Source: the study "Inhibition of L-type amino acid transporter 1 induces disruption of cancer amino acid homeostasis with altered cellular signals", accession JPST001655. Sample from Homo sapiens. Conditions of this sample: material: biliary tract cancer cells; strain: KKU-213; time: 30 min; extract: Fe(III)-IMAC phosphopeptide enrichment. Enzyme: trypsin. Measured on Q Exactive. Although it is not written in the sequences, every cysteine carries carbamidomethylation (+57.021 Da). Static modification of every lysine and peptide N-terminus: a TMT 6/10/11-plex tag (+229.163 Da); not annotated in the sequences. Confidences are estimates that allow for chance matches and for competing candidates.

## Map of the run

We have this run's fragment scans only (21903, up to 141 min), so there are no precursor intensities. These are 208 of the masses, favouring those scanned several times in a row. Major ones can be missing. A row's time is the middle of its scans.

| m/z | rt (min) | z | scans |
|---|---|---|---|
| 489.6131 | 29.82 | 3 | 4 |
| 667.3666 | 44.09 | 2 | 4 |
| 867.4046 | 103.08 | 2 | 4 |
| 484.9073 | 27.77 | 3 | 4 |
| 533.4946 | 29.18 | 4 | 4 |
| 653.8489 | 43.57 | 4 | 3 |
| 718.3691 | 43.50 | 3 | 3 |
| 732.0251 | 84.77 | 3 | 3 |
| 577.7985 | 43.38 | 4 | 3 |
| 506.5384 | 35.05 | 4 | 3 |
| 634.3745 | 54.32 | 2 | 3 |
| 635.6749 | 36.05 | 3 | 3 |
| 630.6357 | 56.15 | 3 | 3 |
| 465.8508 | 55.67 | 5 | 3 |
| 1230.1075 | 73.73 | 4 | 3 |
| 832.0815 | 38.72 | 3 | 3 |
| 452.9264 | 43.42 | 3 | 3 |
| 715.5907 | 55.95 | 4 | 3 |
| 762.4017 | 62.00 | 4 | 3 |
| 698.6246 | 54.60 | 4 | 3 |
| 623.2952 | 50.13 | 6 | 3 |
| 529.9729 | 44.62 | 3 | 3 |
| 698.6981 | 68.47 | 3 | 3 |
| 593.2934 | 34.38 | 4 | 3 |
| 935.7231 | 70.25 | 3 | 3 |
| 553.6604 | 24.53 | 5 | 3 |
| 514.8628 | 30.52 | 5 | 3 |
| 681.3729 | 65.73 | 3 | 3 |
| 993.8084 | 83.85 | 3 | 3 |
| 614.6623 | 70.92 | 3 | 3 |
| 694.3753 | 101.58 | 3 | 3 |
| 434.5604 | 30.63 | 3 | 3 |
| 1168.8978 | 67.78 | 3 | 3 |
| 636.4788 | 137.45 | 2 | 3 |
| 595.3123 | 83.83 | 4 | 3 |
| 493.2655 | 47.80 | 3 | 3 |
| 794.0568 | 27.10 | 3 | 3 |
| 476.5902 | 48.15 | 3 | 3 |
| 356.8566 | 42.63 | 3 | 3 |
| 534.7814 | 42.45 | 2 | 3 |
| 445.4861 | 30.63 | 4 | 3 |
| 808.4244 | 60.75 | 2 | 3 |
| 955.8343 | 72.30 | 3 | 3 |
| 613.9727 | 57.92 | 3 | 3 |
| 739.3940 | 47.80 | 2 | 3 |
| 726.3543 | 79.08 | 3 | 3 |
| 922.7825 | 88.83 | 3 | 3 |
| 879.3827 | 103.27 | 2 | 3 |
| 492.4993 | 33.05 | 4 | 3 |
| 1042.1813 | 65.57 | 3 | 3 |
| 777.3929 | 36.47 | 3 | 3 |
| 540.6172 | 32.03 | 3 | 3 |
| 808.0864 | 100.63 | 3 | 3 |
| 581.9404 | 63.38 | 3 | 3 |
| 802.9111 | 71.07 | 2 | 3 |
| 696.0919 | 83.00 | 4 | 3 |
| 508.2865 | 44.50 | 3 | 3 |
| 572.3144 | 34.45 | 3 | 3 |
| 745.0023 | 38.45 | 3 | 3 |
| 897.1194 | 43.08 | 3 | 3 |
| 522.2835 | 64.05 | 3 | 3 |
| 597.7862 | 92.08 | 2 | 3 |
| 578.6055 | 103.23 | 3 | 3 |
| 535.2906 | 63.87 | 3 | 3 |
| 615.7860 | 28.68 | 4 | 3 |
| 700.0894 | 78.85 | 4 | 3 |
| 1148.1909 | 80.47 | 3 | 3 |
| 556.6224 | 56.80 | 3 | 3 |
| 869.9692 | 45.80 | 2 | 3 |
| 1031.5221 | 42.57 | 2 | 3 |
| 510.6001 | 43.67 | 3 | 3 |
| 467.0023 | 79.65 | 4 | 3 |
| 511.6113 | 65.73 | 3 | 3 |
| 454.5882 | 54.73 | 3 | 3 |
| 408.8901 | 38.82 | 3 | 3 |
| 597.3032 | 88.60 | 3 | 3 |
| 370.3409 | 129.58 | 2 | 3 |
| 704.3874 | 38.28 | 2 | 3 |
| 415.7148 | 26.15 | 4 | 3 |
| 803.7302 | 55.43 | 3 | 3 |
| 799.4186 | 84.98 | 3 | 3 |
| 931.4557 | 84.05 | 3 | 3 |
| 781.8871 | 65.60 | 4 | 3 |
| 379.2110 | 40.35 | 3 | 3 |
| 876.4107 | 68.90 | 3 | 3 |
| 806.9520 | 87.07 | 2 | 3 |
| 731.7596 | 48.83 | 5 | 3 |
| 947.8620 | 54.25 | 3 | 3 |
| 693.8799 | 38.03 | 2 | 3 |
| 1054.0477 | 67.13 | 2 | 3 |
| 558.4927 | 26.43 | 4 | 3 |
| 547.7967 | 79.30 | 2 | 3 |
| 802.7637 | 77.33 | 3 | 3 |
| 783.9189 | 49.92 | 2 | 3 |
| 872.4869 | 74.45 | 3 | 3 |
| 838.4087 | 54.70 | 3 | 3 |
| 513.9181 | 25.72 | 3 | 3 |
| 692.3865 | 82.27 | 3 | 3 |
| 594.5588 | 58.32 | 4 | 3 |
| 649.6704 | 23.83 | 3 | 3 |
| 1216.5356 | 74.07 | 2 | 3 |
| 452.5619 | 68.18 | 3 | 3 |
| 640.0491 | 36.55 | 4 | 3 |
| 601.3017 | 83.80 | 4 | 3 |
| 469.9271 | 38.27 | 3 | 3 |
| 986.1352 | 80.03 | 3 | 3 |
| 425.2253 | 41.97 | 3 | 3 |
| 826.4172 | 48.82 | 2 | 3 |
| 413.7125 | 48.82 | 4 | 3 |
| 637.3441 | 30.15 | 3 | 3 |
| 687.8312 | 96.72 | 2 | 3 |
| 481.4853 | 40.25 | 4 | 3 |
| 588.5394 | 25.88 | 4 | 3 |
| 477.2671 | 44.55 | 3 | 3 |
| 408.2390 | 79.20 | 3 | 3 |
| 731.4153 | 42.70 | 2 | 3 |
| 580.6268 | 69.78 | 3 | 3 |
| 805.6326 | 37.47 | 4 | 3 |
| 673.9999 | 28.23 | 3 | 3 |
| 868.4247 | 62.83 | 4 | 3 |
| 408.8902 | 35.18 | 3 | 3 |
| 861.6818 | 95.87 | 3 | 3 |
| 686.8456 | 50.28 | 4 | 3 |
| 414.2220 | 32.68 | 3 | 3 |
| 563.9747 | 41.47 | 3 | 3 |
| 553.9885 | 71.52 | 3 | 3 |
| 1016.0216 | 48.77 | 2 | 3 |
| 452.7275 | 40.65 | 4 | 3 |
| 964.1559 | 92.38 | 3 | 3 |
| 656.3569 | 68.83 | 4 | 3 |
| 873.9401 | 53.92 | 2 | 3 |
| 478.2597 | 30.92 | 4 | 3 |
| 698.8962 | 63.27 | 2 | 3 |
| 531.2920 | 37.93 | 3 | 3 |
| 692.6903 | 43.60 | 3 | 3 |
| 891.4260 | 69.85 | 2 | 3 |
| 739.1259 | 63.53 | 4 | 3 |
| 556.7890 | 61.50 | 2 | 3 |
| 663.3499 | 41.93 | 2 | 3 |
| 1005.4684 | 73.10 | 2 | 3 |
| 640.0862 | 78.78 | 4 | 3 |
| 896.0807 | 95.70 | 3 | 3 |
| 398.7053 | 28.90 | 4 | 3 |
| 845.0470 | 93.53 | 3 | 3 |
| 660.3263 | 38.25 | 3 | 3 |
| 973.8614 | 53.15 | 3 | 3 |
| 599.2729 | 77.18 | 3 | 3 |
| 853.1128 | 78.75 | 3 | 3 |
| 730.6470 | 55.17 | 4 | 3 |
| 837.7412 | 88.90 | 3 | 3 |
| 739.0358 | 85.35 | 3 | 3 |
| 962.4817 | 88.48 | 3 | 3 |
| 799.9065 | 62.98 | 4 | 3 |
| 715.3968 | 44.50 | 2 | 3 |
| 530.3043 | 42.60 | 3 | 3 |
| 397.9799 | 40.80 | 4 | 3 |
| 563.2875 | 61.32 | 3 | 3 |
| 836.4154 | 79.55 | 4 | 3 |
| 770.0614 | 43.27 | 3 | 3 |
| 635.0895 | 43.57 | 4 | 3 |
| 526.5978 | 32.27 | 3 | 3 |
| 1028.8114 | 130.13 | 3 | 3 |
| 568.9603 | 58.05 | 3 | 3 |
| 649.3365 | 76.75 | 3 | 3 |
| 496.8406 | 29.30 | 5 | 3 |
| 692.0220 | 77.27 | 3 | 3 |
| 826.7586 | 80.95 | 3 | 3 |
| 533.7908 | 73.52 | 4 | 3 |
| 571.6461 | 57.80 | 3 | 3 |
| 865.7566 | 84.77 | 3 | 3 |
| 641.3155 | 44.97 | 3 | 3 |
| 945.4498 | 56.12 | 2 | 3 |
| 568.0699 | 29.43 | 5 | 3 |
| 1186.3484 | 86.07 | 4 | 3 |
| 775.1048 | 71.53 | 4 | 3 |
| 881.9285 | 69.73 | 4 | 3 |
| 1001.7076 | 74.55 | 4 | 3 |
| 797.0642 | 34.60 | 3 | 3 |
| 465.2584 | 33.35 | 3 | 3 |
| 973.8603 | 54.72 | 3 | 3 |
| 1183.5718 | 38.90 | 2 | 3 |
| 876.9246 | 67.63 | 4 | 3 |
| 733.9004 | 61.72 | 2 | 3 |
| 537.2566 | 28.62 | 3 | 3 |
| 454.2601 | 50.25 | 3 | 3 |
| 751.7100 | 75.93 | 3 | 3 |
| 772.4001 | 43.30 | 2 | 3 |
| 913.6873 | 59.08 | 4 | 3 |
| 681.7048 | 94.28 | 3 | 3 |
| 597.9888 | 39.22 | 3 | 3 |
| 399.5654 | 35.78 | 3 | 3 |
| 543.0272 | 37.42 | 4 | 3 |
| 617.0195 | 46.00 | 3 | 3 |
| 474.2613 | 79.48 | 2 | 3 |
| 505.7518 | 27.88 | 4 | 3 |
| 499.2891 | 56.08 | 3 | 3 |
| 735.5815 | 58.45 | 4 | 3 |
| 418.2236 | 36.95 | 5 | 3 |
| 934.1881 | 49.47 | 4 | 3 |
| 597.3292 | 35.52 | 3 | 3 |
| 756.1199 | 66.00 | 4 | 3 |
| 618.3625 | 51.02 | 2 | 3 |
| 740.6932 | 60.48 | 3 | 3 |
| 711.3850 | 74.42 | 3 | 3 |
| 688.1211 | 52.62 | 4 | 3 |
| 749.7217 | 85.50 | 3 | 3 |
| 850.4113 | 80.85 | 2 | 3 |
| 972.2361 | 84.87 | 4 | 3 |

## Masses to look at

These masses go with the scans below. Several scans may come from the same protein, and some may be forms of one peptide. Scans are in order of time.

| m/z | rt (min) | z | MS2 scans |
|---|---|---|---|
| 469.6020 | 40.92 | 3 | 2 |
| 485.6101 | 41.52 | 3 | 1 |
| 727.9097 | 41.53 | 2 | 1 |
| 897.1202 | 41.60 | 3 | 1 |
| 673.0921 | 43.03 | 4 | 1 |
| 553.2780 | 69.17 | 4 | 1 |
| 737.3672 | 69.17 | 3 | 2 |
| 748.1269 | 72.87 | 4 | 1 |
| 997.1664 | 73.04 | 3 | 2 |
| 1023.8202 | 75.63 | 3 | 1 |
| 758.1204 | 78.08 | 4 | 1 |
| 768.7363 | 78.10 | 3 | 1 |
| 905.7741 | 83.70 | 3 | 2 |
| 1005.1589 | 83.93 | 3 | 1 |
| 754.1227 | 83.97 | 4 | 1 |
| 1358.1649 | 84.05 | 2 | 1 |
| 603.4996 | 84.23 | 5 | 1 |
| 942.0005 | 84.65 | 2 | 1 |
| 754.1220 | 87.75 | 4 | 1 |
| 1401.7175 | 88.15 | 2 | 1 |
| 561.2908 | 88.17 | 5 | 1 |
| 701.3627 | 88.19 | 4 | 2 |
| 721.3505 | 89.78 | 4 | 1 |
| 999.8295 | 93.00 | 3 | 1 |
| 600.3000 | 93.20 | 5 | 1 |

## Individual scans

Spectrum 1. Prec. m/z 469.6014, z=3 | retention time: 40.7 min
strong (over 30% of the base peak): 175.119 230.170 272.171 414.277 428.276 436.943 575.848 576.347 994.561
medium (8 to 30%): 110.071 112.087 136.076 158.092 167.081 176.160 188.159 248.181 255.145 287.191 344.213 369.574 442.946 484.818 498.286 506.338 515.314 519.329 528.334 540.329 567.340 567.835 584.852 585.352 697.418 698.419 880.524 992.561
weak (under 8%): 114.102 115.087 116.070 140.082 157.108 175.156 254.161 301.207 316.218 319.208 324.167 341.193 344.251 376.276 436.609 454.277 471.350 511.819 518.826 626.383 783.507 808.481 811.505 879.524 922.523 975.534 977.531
Matched peaks: immonium R-NH3 (112.087); y1-H2O+ (157.108); y1-NH3+ (158.092); y1+ (175.119); tag ion (230.170); y2-H2O+ (254.161); y2-NH3+ (255.145); y2+ (272.171); b1+ (287.191); a2+ (316.218); y3-H3PO4+ (341.193); b2+ (344.213); b5++ (428.276); p-H3PO4+++ (436.943); y4-H3PO4+ (454.277); b6++ (484.818); b4+ (498.286); y8-H3PO4++ (511.819); b7-H3PO4++ (519.329)
Ranking:
1) GGPGKLS(ph)PR: very strong

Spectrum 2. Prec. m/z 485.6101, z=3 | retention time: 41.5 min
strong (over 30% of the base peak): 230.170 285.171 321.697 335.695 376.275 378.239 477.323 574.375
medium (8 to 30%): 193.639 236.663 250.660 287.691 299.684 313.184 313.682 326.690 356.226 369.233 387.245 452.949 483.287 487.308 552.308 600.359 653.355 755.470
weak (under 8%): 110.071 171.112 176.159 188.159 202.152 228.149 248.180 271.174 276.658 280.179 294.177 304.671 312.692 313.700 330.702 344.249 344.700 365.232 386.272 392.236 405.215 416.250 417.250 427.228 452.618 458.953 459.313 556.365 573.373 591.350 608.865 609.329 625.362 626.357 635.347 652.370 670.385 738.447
Matched peaks: b1++ (193.639); tag ion (230.170); b2++ (250.660); b3-H3PO4++ (285.171); y3++ (287.691); b4-H3PO4++ (335.695); y1+ (376.275); b1+ (386.272); b5-H3PO4++ (392.236); p-H3PO4+++ (452.949); y2-H2O+ (459.313); y2+ (477.323); b2-NH3+ (483.287); y3-H2O+ (556.365); y3+ (574.375); b4-H3PO4+ (670.385)
Ranking:
1) RNS(ph)TIPTK: moderate
2) RNST(ph)IPTK: very weak
Localization is not certain.

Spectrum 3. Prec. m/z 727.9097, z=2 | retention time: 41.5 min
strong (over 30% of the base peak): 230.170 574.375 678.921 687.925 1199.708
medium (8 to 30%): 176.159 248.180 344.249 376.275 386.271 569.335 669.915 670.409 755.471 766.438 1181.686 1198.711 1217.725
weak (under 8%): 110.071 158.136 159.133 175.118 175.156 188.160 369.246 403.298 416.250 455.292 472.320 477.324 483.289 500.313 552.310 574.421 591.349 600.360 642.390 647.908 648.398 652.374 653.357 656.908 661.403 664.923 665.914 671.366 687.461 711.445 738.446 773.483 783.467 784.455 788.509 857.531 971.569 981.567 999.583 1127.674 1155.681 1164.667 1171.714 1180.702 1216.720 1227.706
Matched peaks: tag ion (230.170); y1+ (376.275); b1+ (386.271); a2+ (472.320); y2+ (477.324); b2-NH3+ (483.289); b2+ (500.313); b3-H3PO4+ (569.335); y3+ (574.375); p-H3PO4++ (678.921); y4+ (687.461); b5-H3PO4+ (783.467); y5+ (788.509); y6-H3PO4+ (857.531); y7-H3PO4+ (971.569); b7-H3PO4+ (981.567)
Ranking:
1) RNS(ph)TIPTK: strong

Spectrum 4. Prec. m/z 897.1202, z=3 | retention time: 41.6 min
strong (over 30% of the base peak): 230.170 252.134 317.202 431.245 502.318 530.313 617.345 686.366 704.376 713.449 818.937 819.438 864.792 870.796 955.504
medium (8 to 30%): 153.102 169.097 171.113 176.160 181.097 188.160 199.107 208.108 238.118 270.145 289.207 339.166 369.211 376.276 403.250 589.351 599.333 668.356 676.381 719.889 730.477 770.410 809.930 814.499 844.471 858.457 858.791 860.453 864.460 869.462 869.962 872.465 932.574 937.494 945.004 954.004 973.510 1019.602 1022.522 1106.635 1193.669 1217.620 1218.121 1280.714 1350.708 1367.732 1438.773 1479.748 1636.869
Matched peaks: internal-PA (169.097); internal-PT-CO (171.113); internal-PT-H2O (181.097); internal-PT (199.107); tag ion (230.170); internal-PTA-H2O (252.134); internal-PTA (270.145); a1+ (289.207); b1+ (317.202); y1+ (376.276); a2+ (403.250); b2+ (431.245); a3+ (502.318); b3+ (530.313); a4+ (589.351); b4-H2O+ (599.333); b4+ (617.345); a5+ (676.381); b5-H2O+ (686.366); b5+ (704.376); y4-NH3+ (713.449); y12++ (719.889); y4+ (730.477); y13++ (770.410); y14-H2O++ (809.930); y5-NH3+ (814.499); y14++ (818.937); y14++ 13C (819.438); a7+ (844.471); y15-H3PO4++ (860.453); p-H3PO4+++ (864.460); p-H3PO4+++ 13C (864.792); b7+ (872.465); y6+ (932.574); b8-H3PO4+ (955.504); y7+ (1019.602); y8+ (1106.635); y9+ (1193.669); y11-NH3+ (1350.708); y11+ (1367.732); y12+ (1438.773); y14+ (1636.869)
Ranking:
1) SNVSSPAT(ph)PTASSSSSTTPTRK: very strong

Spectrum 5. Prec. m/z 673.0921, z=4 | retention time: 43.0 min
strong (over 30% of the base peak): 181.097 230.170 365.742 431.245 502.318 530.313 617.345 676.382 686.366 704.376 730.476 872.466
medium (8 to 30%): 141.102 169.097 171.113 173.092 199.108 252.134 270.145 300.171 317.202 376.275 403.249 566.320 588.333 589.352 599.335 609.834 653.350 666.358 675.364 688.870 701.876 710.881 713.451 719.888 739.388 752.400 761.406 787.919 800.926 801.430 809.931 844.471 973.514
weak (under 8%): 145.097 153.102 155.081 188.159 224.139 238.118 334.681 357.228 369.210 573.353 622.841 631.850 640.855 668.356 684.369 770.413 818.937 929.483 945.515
Matched peaks: internal-PA-CO (141.102); internal-AT-CO (145.097); internal-AT-H2O (155.081); internal-PA (169.097); internal-TP-CO (171.113); internal-AT (173.092); internal-TP-H2O (181.097); internal-TP (199.108); tag ion (230.170); internal-PAT-H2O (252.134); internal-PAT (270.145); b1+ (317.202); y4-NH3++ (357.228); y4++ (365.742); y1+ (376.275); a2+ (403.249); b2+ (431.245); a3+ (502.318); b3+ (530.313); y9-H3PO4++ (588.333); a4+ (589.352); b4-H2O+ (599.335); b4+ (617.345); y10-H3PO4++ (631.850); y11-H3PO4++ (675.364); a5+ (676.382); b5-H2O+ (686.366); b5+ (704.376); y12-H3PO4++ (710.881); y4-NH3+ (713.451); y4+ (730.476); y13-H3PO4++ (761.406); b6+ (801.430); y14-H3PO4++ (809.931); a7+ (844.471); b7+ (872.466); a8+ (945.515); b8+ (973.514)
Ranking:
1) SNVSSPATPTASSS(ph)SSTTPTRK: very weak
2) SNVSSPATPTASSSS(ph)STTPTRK: very weak
3) SNVSSPATPTASSSSS(ph)TTPTRK: very weak
4) SNVSSPATPTASSSSSTT(ph)PTRK: very weak
Localization is not certain.

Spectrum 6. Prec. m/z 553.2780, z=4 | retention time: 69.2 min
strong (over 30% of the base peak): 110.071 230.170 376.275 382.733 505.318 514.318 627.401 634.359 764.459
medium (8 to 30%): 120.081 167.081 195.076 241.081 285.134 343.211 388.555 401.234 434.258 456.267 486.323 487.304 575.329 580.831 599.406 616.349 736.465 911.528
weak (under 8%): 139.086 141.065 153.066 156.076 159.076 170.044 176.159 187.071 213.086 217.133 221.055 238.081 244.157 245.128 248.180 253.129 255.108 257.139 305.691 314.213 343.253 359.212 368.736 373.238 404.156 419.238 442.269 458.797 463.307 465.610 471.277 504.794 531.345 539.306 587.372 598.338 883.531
Matched peaks: immonium H (110.071); immonium F (120.081); internal-GE-CO (159.076); internal-GE (187.071); internal-FP-CO (217.133); tag ion (230.170); y2-H2O++ (244.157); internal-FP (245.128); internal-HF-CO (257.139); internal-HF (285.134); a2+ (373.238); y1+ (376.275); b5++ (382.733); b2+ (401.234); b6++ (456.267); a3+ (486.323); y2-H2O+ (487.304); b7++ (504.794); y2+ (505.318); b3+ (514.318); b8-H3PO4++ (539.306); a4+ (599.406); y3-H2O+ (616.349); b4+ (627.401); y3+ (634.359); a5+ (736.465); b5+ (764.459); a6+ (883.531); b6+ (911.528)
Ranking:
1) GNLLHFPS(ph)SQGEEEK: moderate
2) GNLLHFPSS(ph)QGEEEK: very weak
Localization is not certain.

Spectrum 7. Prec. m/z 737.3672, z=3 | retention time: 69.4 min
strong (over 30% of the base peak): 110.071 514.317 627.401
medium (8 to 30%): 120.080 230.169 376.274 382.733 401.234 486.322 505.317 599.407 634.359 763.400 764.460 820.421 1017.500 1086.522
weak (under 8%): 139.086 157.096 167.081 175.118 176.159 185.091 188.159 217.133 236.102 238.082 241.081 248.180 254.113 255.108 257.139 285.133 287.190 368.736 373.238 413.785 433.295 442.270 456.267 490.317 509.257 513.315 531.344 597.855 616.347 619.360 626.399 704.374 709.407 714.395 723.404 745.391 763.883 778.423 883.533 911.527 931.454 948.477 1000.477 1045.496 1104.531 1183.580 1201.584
Matched peaks: immonium H (110.071); immonium F (120.080); internal-PS-CO (157.096); internal-PS-H2O (167.081); internal-PS (185.091); tag ion (230.169); internal-HF-CO (257.139); internal-HF (285.133); b1+ (287.190); a2+ (373.238); y1+ (376.274); b5++ (382.733); b2+ (401.234); b6++ (456.267); a3+ (486.322); y2+ (505.317); y7-H3PO4++ (509.257); b3+ (514.317); a4+ (599.407); y3-H2O+ (616.347); b4+ (627.401); y3+ (634.359); y4-H2O+ (745.391); y4+ (763.400); b5+ (764.460); y5+ (820.421); a6+ (883.533); b6+ (911.527); y6-NH3+ (931.454); y6+ (948.477); y7-H3PO4+ (1017.500); y8-H3PO4+ (1104.531); y9-H3PO4+ (1201.584)
Ranking:
1) GNLLHFPSS(ph)QGEEEK: strong
2) GNLLHFPS(ph)SQGEEEK: very weak
Localization is not certain.

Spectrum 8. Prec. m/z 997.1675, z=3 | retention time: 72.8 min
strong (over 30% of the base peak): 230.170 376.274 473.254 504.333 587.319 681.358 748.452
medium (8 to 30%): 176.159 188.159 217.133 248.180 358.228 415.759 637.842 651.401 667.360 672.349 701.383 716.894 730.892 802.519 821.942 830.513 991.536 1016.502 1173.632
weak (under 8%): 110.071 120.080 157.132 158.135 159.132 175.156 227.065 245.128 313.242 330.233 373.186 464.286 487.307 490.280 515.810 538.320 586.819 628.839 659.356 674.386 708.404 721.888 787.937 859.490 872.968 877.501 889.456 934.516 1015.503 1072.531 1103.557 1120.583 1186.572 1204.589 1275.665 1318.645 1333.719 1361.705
Matched peaks: immonium F (120.080); internal-PF-CO (217.133); tag ion (230.170); internal-PF (245.128); a1+ (330.233); b1+ (358.228); internal-PFQ (373.186); y1+ (376.274); b3++ (415.759); b4++ (464.286); b2+ (473.254); y2-NH3+ (487.307); y2+ (504.333); b6++ (587.319); b7-H2O++ (628.839); b7++ (637.842); y3+ (651.401); b8-H2O++ (672.349); b8++ (681.358); internal-DKPM (701.383); b9-H2O++ (721.888); b9++ (730.892); y4+ (748.452); a3+ (802.519); b11-H3PO4++ (821.942); b3+ (830.513); y5-H2O+ (859.490); y5+ (877.501); y6+ (934.516); y7+ (991.536); b16-H3PO4++ (1072.531); y8-NH3+ (1103.557); y8+ (1120.583); b6+ (1173.632); y10-H3PO4+ (1318.645); a8+ (1333.719); b8+ (1361.705)
Ranking:
1) QDKPMDTSVLS(ph)EEGGEPFQK: strong

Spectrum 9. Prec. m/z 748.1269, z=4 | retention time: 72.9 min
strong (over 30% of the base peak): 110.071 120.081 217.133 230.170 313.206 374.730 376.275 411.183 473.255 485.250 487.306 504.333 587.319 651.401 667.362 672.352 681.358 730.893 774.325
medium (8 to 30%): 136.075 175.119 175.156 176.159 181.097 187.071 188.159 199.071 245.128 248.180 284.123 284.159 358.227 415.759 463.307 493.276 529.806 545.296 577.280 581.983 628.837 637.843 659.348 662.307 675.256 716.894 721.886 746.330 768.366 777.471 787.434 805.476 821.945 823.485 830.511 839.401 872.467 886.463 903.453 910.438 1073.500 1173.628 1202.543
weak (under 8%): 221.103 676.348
Same neutral mass as scan 8, in a different charge state and at about the same time. The peaks in common include scan 8's b6+, b6++, b7++, b8++, b9++, y1+, y2+ and y3+.
Matched peaks: immonium F (120.081); internal-EG (187.071); internal-PF-CO (217.133); tag ion (230.170); internal-PF (245.128); internal-GEP (284.123); b1+ (358.227); y4++ (374.730); y1+ (376.275); b3++ (415.759); b2+ (473.255); y2-NH3+ (487.306); y2+ (504.333); b5++ (529.806); b6++ (587.319); b7-H2O++ (628.837); b7++ (637.843); y3+ (651.401); b8-H2O++ (672.352); b8++ (681.358); b9-H2O++ (721.886); b9++ (730.893); b10++ (787.434); b11-H3PO4++ (821.945); b3+ (830.511); b12-H3PO4++ (886.463); b6+ (1173.628)
Ranking:
1) QDKPMDTSVLS(ph)EEGGEPFQK: moderate
2) QDKPMDTS(ph)VLSEEGGEPFQK: very weak
3) QDKPMDT(ph)SVLSEEGGEPFQK: very weak
Localization is not certain.

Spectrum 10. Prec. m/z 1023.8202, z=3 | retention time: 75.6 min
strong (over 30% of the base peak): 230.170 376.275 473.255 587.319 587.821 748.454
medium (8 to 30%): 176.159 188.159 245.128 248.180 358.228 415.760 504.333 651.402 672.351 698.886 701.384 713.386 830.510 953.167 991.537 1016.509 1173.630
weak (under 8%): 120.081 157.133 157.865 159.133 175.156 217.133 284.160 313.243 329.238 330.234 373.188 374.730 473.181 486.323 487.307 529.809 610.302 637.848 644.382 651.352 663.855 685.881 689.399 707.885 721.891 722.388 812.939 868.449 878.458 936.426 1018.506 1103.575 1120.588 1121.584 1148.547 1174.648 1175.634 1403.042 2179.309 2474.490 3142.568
Compared with scan 8, the neutral mass is about 79.96 Da heavier. The peaks in common include scan 8's b6++, b7++, y1+, y2+, y3+, y4+, y7+ and y8+.
Matched peaks: immonium F (120.081); internal-PF-CO (217.133); tag ion (230.170); internal-PF (245.128); a1+ (330.234); b1+ (358.228); internal-PFQ (373.188); y4++ (374.730); y1+ (376.275); b3++ (415.760); b2+ (473.255); y2-H2O+ (486.323); y2-NH3+ (487.307); y2+ (504.333); b5++ (529.809); b6++ (587.319); b6++ 13C (587.821); b7++ (637.848); y3+ (651.402); b8-H3PO4++ (672.351); internal-DKPM (701.384); b9-H3PO4++ (721.891); b9-H3PO4++ 13C (722.388); y4+ (748.454); b3+ (830.510); y7+ (991.537); y8+ (1120.588); b6+ (1173.630)
Ranking:
1) QDKPMDTS(ph)VLS(ph)EEGGEPFQK: strong
2) QDKPMDT(ph)SVLS(ph)EEGGEPFQK: very weak
Localization is not certain.

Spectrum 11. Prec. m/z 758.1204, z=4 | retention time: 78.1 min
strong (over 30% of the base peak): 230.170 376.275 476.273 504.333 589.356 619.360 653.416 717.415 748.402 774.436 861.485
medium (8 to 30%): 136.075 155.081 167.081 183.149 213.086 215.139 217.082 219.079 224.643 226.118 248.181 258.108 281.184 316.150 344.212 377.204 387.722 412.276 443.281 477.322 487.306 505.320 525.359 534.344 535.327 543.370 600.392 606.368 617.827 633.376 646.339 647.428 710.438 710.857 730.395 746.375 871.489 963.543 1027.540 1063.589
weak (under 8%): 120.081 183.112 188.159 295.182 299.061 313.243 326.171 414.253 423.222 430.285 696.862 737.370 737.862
Matched peaks: internal-GP (155.081); internal-TD (217.082); internal-AM(ox) (219.079); internal-PQ (226.118); tag ion (230.170); internal-GEA (258.108); internal-VTD (316.150); y1+ (376.275); b1+ (377.204); b2-CH4SO+ (412.276); b2+ (476.273); y2-NH3+ (487.306); y2+ (504.333); b3-CH4SO+ (525.359); b3+ (589.356); y3+ (619.360); b4-CH4SO+ (653.416); b5-CH4SO+ (710.438); b4+ (717.415); y4-H2O+ (730.395); y4+ (748.402); b5+ (774.436); y5+ (861.485); b6+ (871.489); b8-H3PO4+ (1027.540)
Ranking:
1) M(ox)VIQGPSS(ph)PQGEAM(ox)VTDVLEDQK: moderate
2) M(ox)VIQGPS(ph)SPQGEAM(ox)VTDVLEDQK: very weak
Localization is not certain.

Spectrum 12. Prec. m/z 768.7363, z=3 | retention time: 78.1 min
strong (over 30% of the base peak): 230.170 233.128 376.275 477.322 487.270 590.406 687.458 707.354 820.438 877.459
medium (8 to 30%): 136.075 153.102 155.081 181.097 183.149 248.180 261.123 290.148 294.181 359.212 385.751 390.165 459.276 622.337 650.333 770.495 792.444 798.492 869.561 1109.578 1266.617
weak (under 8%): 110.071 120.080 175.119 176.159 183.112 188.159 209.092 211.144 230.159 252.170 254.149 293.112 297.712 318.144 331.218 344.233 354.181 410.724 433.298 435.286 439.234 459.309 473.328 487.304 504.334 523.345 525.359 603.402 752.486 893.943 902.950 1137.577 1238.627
Matched peaks: immonium Y (136.075); internal-GP (155.081); internal-PL-CO (183.149); internal-PL (211.144); y2-H2O++ (230.159); tag ion (230.170); internal-PY-CO (233.128); internal-PY (261.123); internal-YE (293.112); internal-GPY (318.144); a1+ (331.218); y4++ (344.233); b1+ (359.212); y1+ (376.275); y5-H3PO4++ (385.751); internal-PYE (390.165); y6-H3PO4++ (435.286); a2+ (459.276); y2-H2O+ (459.309); y2+ (477.322); b2+ (487.270); y3+ (590.406); a3+ (622.337); b3+ (650.333); y4+ (687.458); b4+ (707.354); y5-H3PO4+ (770.495); a5+ (792.444); b5+ (820.438); y6-H3PO4+ (869.561); b6+ (877.459); a8+ (1109.578); b8+ (1137.577); a9+ (1238.627); b9+ (1266.617)
Ranking:
1) EQYGLGPYEAVT(ph)PLTK: very strong

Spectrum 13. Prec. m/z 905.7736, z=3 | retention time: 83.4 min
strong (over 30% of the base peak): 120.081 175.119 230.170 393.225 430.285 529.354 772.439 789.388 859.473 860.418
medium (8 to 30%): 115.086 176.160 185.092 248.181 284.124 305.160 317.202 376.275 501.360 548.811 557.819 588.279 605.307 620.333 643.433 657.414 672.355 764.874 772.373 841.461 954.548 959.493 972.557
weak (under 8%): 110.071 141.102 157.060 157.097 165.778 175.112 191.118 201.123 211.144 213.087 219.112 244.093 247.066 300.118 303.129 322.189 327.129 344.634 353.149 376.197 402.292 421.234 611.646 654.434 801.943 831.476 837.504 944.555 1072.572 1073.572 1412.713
Matched peaks: immonium F (120.081); internal-PS-CO (157.097); y1+ (175.119); internal-PS (185.092); internal-AF-CO (191.118); internal-SL (201.123); internal-PD (213.087); internal-AF (219.112); tag ion (230.170); internal-QD (244.093); internal-PDA (284.124); internal-SPD (300.118); internal-TNS (303.129); y2-NH3+ (305.160); b1+ (317.202); y2+ (322.189); y3-NH3+ (376.197); y3+ (393.225); a2+ (402.292); b2+ (430.285); a3+ (501.360); b3+ (529.354); y5-NH3+ (588.279); y5+ (605.307); b4+ (657.414); b5+ (772.439); y7+ (789.388); a6+ (831.476); b6-H2O+ (841.461); b6+ (859.473); y8+ (860.418); a7+ (944.555); b7-H2O+ (954.548); y9+ (959.493); b7+ (972.557); y10+ (1072.572); y10+ 13C (1073.572)
Ranking:
1) SLVQDSLS(ph)TNSSDLVAPSPDAFR: very weak
2) SLVQDSLST(ph)NSSDLVAPSPDAFR: very weak
3) SLVQDSLSTNS(ph)SDLVAPSPDAFR: very weak
4) SLVQDSLSTNSS(ph)DLVAPSPDAFR: very weak
Localization is not certain.

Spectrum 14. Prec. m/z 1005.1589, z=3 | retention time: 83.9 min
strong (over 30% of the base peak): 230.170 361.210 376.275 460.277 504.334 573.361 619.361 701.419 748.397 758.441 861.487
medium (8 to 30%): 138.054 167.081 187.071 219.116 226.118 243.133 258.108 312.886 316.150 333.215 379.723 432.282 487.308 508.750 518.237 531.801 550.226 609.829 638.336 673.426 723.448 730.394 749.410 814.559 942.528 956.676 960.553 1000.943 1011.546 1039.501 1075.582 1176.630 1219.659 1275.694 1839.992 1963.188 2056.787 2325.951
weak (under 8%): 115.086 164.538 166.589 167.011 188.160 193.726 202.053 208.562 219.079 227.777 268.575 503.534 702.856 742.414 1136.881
Matched peaks: internal-GE (187.071); internal-AM(ox) (219.079); internal-PQ (226.118); tag ion (230.170); internal-LE (243.133); internal-GEA (258.108); internal-VTD (316.150); a1+ (333.215); b1+ (361.210); y1+ (376.275); a2+ (432.282); b2+ (460.277); y2-NH3+ (487.308); y2+ (504.334); b3+ (573.361); y3+ (619.361); a4+ (673.426); b4+ (701.419); y4-H2O+ (730.394); y4+ (748.397); b5+ (758.441); y5+ (861.487); b7+ (942.528); y6+ (960.553); b8-H3PO4+ (1011.546); y7+ (1075.582); y8+ (1176.630); y9+ (1275.694)
Ranking:
1) MVIQGPSS(ph)PQGEAM(ox)VTDVLEDQK: very strong

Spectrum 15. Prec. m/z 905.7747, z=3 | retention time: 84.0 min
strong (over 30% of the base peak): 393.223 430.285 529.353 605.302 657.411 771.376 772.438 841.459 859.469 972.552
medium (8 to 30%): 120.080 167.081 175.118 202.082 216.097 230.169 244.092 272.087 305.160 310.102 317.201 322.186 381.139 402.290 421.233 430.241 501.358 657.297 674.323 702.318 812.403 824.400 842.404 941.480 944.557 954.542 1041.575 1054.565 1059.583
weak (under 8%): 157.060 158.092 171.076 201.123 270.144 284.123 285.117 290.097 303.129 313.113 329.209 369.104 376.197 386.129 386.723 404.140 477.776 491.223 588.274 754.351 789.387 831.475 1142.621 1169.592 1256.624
Matched peaks: immonium F (120.080); y1-NH3+ (158.092); y1+ (175.118); internal-SL (201.123); internal-NS (202.082); internal-TN (216.097); tag ion (230.169); internal-QD (244.092); internal-SSD-H2O (272.087); internal-PDA (284.123); internal-STN-H2O (285.117); internal-SSD (290.097); internal-STN (303.129); y2-NH3+ (305.160); b1+ (317.201); y2+ (322.186); y3-NH3+ (376.197); y3+ (393.223); a2+ (402.290); internal-NSSD (404.140); b2+ (430.285); y4-NH3+ (491.223); a3+ (501.358); b3+ (529.353); y5-NH3+ (588.274); y5+ (605.302); b4+ (657.411); y6-H3PO4+ (674.323); y7-H3PO4+ (771.376); b5+ (772.438); a6+ (831.475); b6-H2O+ (841.459); b6+ (859.469); y9-H3PO4+ (941.480); a7+ (944.557); b7-H2O+ (954.542); b7+ (972.552); b8-H2O+ (1041.575); y10-H3PO4+ (1054.565); b8+ (1059.583); b9-H2O+ (1142.621); y11-H3PO4+ (1169.592); y12-H3PO4+ (1256.624)
Ranking:
1) SLVQDSLSTNSSDLVAPS(ph)PDAFR: very strong

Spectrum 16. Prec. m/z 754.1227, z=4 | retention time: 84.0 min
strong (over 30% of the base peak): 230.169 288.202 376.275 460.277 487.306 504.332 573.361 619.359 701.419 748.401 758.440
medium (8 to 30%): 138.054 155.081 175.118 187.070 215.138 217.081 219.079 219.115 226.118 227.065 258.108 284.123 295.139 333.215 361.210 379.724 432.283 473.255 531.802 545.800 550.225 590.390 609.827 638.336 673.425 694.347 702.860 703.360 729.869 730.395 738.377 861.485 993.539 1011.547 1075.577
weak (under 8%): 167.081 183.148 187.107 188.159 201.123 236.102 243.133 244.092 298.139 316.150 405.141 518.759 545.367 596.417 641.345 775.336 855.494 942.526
Same neutral mass as scan 14, at another charge and at about the same time. The peaks in common include scan 14's b5+, b7+, y1+, y2+, y3+, y4+, y5+ and y7+.
Matched peaks: internal-GP (155.081); internal-GE (187.070); internal-VT (201.123); internal-LE-CO (215.138); internal-TD (217.081); internal-AM(ox) (219.079); internal-PQ (226.118); tag ion (230.169); internal-LE (243.133); internal-DQ (244.092); internal-GEA (258.108); internal-VTD-H2O (298.139); internal-VTD (316.150); a1+ (333.215); b1+ (361.210); y1+ (376.275); internal-GEAM(ox) (405.141); a2+ (432.283); b2+ (460.277); y2-NH3+ (487.306); y2+ (504.332); a3+ (545.367); b3+ (573.361); y3+ (619.359); a4+ (673.425); b4+ (701.419); y10-H2O++ (702.860); y10-NH3++ (703.360); y4-H2O+ (730.395); y11-H2O++ (738.377); y4+ (748.401); b5+ (758.440); b6+ (855.494); y5+ (861.485); b7+ (942.526); b8-H3PO4+ (1011.547); y7+ (1075.577)
Ranking:
1) MVIQGPSS(ph)PQGEAM(ox)VTDVLEDQK: strong
2) MVIQGPSSPQGEAM(ox)VT(ph)DVLEDQK: very weak
Localization is not certain.

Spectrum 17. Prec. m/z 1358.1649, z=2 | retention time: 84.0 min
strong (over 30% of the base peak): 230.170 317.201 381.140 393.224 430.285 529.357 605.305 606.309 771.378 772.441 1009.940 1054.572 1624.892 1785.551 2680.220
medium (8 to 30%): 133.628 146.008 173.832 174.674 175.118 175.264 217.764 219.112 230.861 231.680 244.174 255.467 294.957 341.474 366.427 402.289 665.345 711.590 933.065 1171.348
The same neutral mass as scan 15, in a different charge state and at about the same time. Shared peaks include that scan's b1+, b2+, b3+, b5+, y1+, y3+ and y5+.
Matched peaks: y1+ (175.118); internal-AF (219.112); tag ion (230.170); b1+ (317.201); y3+ (393.224); a2+ (402.289); b2+ (430.285); b3+ (529.357); y5+ (605.305); y7-H3PO4+ (771.378); b5+ (772.441); y10-H3PO4+ (1054.572)
Ranking:
1) SLVQDSLSTNSSDLVAPS(ph)PDAFR: strong

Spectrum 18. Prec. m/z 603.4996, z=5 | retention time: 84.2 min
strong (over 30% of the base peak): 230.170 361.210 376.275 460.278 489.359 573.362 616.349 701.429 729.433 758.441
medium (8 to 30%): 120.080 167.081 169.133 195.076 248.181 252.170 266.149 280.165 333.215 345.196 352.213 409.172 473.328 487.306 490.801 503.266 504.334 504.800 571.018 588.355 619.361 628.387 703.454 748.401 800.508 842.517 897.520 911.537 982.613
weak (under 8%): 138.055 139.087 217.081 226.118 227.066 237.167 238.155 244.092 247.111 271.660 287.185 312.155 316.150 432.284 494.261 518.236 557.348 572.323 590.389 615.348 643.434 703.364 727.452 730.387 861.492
Same neutral mass as scan 16, in a different charge state and at about the same time. The peaks in common include that scan's b2+, b3+, b5+, y1+, y2+, y3+, y4+ and y5+.
Matched peaks: tag ion (230.170); internal-VTD (316.150); a1+ (333.215); b1+ (361.210); y1+ (376.275); a2+ (432.284); b2+ (460.278); y2-NH3+ (487.306); y2+ (504.334); b3+ (573.362); y3+ (619.361); y4-H2O+ (730.387); y4+ (748.401); b5+ (758.441); y5+ (861.492)
Ranking:
1) MVIQGPSS(ph)PQGEAM(ox)VTDVLEDQK: moderate
2) MVIQGPS(ph)SPQGEAM(ox)VTDVLEDQK: very weak
Localization is not certain.

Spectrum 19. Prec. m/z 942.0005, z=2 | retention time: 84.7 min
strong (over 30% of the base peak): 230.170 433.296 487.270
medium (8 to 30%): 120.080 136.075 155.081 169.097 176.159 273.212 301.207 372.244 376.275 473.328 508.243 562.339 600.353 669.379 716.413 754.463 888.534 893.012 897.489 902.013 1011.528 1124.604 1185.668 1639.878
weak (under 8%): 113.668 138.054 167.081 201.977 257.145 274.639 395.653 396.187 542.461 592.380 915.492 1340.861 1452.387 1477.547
Matched peaks: tag ion (230.170); a1+ (273.212); b1+ (301.207); b2+ (372.244); y1+ (376.275); y2+ (433.296); b3+ (487.270); y3+ (562.339); b4+ (600.353); b5-H3PO4+ (669.379); y6+ (888.534); p-H3PO4++ (893.012); b7-H3PO4+ (897.489); b8-H3PO4+ (1011.528); b9-H3PO4+ (1124.604); y9-H3PO4+ (1185.668)
Ranking:
1) AADIS(ph)LDNLVEGK: very strong

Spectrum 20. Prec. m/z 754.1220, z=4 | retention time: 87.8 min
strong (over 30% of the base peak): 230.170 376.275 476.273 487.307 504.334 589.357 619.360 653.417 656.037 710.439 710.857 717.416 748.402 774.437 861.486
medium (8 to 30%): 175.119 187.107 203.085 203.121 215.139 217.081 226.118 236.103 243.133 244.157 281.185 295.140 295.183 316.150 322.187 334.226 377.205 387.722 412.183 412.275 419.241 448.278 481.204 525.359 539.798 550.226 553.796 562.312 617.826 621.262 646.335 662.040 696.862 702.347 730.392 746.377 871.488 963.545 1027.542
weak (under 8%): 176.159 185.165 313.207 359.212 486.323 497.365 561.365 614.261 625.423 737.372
The same precursor as scan 16, but 4 min later. A modification may sit on another residue here, which would move the fragments between the two sites. Recurring here: that scan's y1+, y2+, y3+, y4+ and y5+.
Matched peaks: internal-AM (203.085); internal-LE-CO (215.139); internal-TD (217.081); internal-PQ (226.118); tag ion (230.170); internal-LE (243.133); y2-NH3++ (244.157); internal-VTD (316.150); y1+ (376.275); b1+ (377.205); internal-PQGE (412.183); b2-CH4SO+ (412.275); a2+ (448.278); b2+ (476.273); y2-H2O+ (486.323); y2-NH3+ (487.307); y2+ (504.334); b3-CH4SO+ (525.359); a3+ (561.365); b3+ (589.357); internal-PQGEAM (614.261); y3+ (619.360); b4-CH4SO+ (653.417); b5-CH4SO+ (710.439); b4+ (717.416); y4-H2O+ (730.392); y4+ (748.402); b5+ (774.437); y5+ (861.486); b6+ (871.488); b8-H3PO4+ (1027.542)
Ranking:
1) M(ox)VIQGPSS(ph)PQGEAMVTDVLEDQK: moderate
2) M(ox)VIQGPS(ph)SPQGEAMVTDVLEDQK: very weak
Localization is not certain.

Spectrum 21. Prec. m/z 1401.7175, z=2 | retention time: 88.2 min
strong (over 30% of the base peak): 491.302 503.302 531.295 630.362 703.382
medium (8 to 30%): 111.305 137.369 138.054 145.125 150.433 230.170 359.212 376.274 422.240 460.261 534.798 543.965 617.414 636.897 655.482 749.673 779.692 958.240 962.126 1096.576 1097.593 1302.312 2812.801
Matched peaks: tag ion (230.170); b1+ (359.212); y1+ (376.274); internal-PGPLG (422.240); b2+ (460.261); y2+ (491.302); a3+ (503.302); b3+ (531.295); b4+ (630.362); y4+ (703.382); y8-H3PO4+ (1096.576)
Ranking:
1) ETAVPGPLGIEDISPNLS(ph)PDDK: strong

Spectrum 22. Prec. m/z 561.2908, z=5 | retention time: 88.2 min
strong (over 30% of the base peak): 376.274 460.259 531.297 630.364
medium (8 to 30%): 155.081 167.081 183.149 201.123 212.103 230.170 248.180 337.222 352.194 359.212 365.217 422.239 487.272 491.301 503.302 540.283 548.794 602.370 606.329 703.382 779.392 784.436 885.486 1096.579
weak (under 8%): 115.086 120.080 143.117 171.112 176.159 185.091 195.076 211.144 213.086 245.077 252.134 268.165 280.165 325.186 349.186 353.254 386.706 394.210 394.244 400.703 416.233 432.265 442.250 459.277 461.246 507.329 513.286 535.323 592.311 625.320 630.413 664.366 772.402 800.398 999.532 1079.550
The same neutral mass as scan 21, at another charge and at about the same time. Recurring here: that scan's b1+, b2+, b3+, b4+, y1+, y2+ and y4+.
Matched peaks: internal-AV-CO (143.117); internal-PG (155.081); internal-SP-H2O (167.081); internal-AV (171.112); internal-PL-CO (183.149); internal-SP (185.091); internal-IS (201.123); internal-PL (211.144); internal-PN (212.103); internal-PD (213.086); tag ion (230.170); internal-ED (245.077); internal-PGP (252.134); internal-AVP (268.165); internal-PNL (325.186); y4++ (352.194); b1+ (359.212); internal-PGPL (365.217); y1+ (376.274); y5-H3PO4++ (386.706); internal-PGPLG (422.239); a2+ (432.265); b2-H2O+ (442.250); b2+ (460.259); y2+ (491.301); a3+ (503.302); b3-H2O+ (513.286); b3+ (531.297); internal-PGPLGI (535.323); y8-H3PO4++ (548.794); y9-H3PO4++ (592.311); a4+ (602.370); y3+ (606.329); internal-PLGIED (625.320); b4+ (630.364); y4+ (703.382); y5-H3PO4+ (772.402); b6+ (784.436); y6-H3PO4+ (885.486); y7-H3PO4+ (999.532); y8-H3PO4+ (1096.579)
Ranking:
1) ETAVPGPLGIEDISPNLS(ph)PDDK: very strong

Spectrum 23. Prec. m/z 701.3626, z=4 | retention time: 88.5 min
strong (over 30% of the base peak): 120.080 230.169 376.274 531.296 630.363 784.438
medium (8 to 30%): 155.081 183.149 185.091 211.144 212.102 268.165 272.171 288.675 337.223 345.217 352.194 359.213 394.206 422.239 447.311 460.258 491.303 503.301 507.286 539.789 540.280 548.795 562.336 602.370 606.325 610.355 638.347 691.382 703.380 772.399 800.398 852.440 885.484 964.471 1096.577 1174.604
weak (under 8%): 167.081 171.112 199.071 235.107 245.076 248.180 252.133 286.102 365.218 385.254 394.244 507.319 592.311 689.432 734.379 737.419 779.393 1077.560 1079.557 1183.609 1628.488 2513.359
Same neutral mass as scan 21, at another charge and at about the same time. Recurring here: that scan's b1+, b2+, b3+, b4+, y1+, y2+ and y4+.
Matched peaks: internal-PG (155.081); internal-SP-H2O (167.081); internal-AV (171.112); internal-PL-CO (183.149); internal-SP (185.091); internal-PL (211.144); internal-PN (212.102); tag ion (230.169); internal-ED (245.076); internal-PGP (252.133); internal-AVP (268.165); y4++ (352.194); b1+ (359.213); internal-PGPL (365.218); y1+ (376.274); internal-PGPLG (422.239); b2+ (460.258); y2+ (491.303); a3+ (503.301); b3+ (531.296); y8-H3PO4++ (548.795); y9-H3PO4++ (592.311); a4+ (602.370); y3+ (606.325); b4+ (630.363); y4+ (703.380); y5-H3PO4+ (772.399); b6+ (784.438); y6-H3PO4+ (885.484); y8-H3PO4+ (1096.577); y9-H3PO4+ (1183.609)
Ranking:
1) ETAVPGPLGIEDISPNLS(ph)PDDK: very strong

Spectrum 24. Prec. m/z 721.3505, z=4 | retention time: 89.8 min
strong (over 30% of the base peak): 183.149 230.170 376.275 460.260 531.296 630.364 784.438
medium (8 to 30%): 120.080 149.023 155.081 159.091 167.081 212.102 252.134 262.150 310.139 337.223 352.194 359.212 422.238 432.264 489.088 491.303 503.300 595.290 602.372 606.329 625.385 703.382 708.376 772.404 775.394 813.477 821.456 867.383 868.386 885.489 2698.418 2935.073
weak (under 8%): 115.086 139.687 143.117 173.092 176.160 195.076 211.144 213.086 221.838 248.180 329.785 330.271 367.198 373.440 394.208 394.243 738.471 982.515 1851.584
Relative to scan 23, the neutral mass is about 79.95 Da heavier. Shared peaks include scan 23's b3+, b4+, b6+, y1+, y2+, y3+, y4+ and y4++.
Matched peaks: internal-PG (155.081); internal-TA (173.092); internal-PL-CO (183.149); internal-PL (211.144); internal-PN (212.102); internal-PD (213.086); tag ion (230.170); internal-PGP (252.134); y4++ (352.194); b1+ (359.212); y1+ (376.275); internal-PGPLG (422.238); a2+ (432.264); b2+ (460.260); y2+ (491.303); a3+ (503.300); b3+ (531.296); a4+ (602.372); y3+ (606.329); b4+ (630.364); y4+ (703.382); y5-H3PO4+ (772.404); b6+ (784.438); y6-H3PO4+ (885.489)
Ranking:
1) ETAVPGPLGIEDIS(ph)PNLS(ph)PDDK: very strong

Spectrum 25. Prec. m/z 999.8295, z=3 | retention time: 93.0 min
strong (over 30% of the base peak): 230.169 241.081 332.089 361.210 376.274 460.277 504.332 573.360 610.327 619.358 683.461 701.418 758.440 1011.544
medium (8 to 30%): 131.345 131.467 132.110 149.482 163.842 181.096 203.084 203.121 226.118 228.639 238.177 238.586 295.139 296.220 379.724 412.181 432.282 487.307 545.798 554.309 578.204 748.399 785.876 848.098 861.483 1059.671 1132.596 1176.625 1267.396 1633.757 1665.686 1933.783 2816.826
Compared with scan 14, the neutral mass is about 15.99 Da lighter. Shared peaks include scan 14's b4+, b5+, y1+, y2+, y3+, y4+, y5+ and y8+.
Matched peaks: internal-AM (203.084); internal-PQ (226.118); tag ion (230.169); b1+ (361.210); y1+ (376.274); internal-PQGE (412.181); a2+ (432.282); b2+ (460.277); y2-NH3+ (487.307); y2+ (504.332); b3+ (573.360); y3+ (619.358); b4+ (701.418); y4+ (748.399); b5+ (758.440); y5+ (861.483); b8-H3PO4+ (1011.544); y8+ (1176.625)
Ranking:
1) MVIQGPSS(ph)PQGEAMVTDVLEDQK: moderate
2) MVIQGPS(ph)SPQGEAMVTDVLEDQK: very weak
Localization is not certain.

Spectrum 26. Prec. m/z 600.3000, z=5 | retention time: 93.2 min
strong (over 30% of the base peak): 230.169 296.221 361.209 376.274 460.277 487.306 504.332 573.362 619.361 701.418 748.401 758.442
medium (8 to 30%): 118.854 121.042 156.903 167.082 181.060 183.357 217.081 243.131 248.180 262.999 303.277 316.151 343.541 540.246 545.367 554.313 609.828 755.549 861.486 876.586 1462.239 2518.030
Against scan 14, this peptide measures about 15.99 Da lighter. Shared peaks include that scan's b3+, b4+, b5+, y1+, y2+, y3+, y4+ and y5+.
Matched peaks: internal-TD (217.081); tag ion (230.169); internal-LE (243.131); internal-VTD (316.151); b1+ (361.209); y1+ (376.274); b2+ (460.277); y2-NH3+ (487.306); y2+ (504.332); a3+ (545.367); b3+ (573.362); y3+ (619.361); b4+ (701.418); y4+ (748.401); b5+ (758.442); y5+ (861.486)
Ranking:
1) MVIQGPSS(ph)PQGEAMVTDVLEDQK: moderate
2) MVIQGPS(ph)SPQGEAMVTDVLEDQK: very weak
Localization is not certain.

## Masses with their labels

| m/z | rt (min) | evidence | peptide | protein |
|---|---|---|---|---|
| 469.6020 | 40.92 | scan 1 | GGPGKLS(ph)PR | TP53BP1 |
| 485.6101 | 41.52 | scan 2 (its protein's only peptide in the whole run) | RNS(ph)TIPTK (site uncertain) | HSPA1L (or a close relative) (rests on one peptide) |
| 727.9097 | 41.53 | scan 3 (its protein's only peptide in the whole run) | RNS(ph)TIPTK | HSPA1L (or a close relative) (rests on one peptide) |
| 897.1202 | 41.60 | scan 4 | SNVSSPAT(ph)PTASSSSSTTPTRK | TP53BP1 |
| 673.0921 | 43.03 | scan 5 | SNVSSPATPTASSS(ph)SSTTPTRK (only a guess) | TP53BP1, if the peptide is right |
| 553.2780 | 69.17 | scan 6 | GNLLHFPS(ph)SQGEEEK (site uncertain) | TP53BP1 |
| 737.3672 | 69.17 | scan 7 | GNLLHFPSS(ph)QGEEEK (site uncertain) | TP53BP1 |
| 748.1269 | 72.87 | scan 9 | QDKPMDTSVLS(ph)EEGGEPFQK (site uncertain) | TP53BP1 |
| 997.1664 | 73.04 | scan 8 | QDKPMDTSVLS(ph)EEGGEPFQK | TP53BP1 |
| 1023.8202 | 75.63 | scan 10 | QDKPMDTS(ph)VLS(ph)EEGGEPFQK (site uncertain) | TP53BP1 |
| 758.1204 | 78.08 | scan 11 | M(ox)VIQGPSS(ph)PQGEAM(ox)VTDVLEDQK (site uncertain) | TP53BP1 |
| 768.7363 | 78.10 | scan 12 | EQYGLGPYEAVT(ph)PLTK | TP53BP1 |
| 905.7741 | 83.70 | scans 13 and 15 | SLVQDSLSTNSSDLVAPS(ph)PDAFR | TP53BP1 |
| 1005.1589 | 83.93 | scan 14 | MVIQGPSS(ph)PQGEAM(ox)VTDVLEDQK | TP53BP1 |
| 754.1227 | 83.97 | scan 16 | MVIQGPSS(ph)PQGEAM(ox)VTDVLEDQK (site uncertain) | TP53BP1 |
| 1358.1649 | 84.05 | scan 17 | SLVQDSLSTNSSDLVAPS(ph)PDAFR | TP53BP1 |
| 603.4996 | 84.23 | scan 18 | MVIQGPSS(ph)PQGEAM(ox)VTDVLEDQK (site uncertain) | TP53BP1 |
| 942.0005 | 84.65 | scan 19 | AADIS(ph)LDNLVEGK | TP53BP1 |
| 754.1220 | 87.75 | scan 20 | M(ox)VIQGPSS(ph)PQGEAMVTDVLEDQK (site uncertain) | TP53BP1 |
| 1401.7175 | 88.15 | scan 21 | ETAVPGPLGIEDISPNLS(ph)PDDK | TP53BP1 |
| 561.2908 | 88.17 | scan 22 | ETAVPGPLGIEDISPNLS(ph)PDDK | TP53BP1 |
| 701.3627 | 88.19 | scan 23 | ETAVPGPLGIEDISPNLS(ph)PDDK | TP53BP1 |
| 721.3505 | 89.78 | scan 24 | ETAVPGPLGIEDIS(ph)PNLS(ph)PDDK | TP53BP1 |
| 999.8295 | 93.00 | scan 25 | MVIQGPSS(ph)PQGEAMVTDVLEDQK (site uncertain) | TP53BP1 |
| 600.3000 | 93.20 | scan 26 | MVIQGPSS(ph)PQGEAMVTDVLEDQK (site uncertain) | TP53BP1 |

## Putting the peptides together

- Scans 1, 4, 6, 7, 8, 9, 10, 11, 12, 13, 14, 15, 16, 17, 18, 19, 20, 21, 22, 23, 24, 25 and 26: 9 peptides of TP53-binding protein 1 (TP53BP1, Q12888). These scans cover residues 349-371, 388-407, 1060-1074, 1107-1129, 1356-1364, 1413-1434, 1598-1626 and 1631-1652 of its 1972 residues. Scan 5 may belong here too.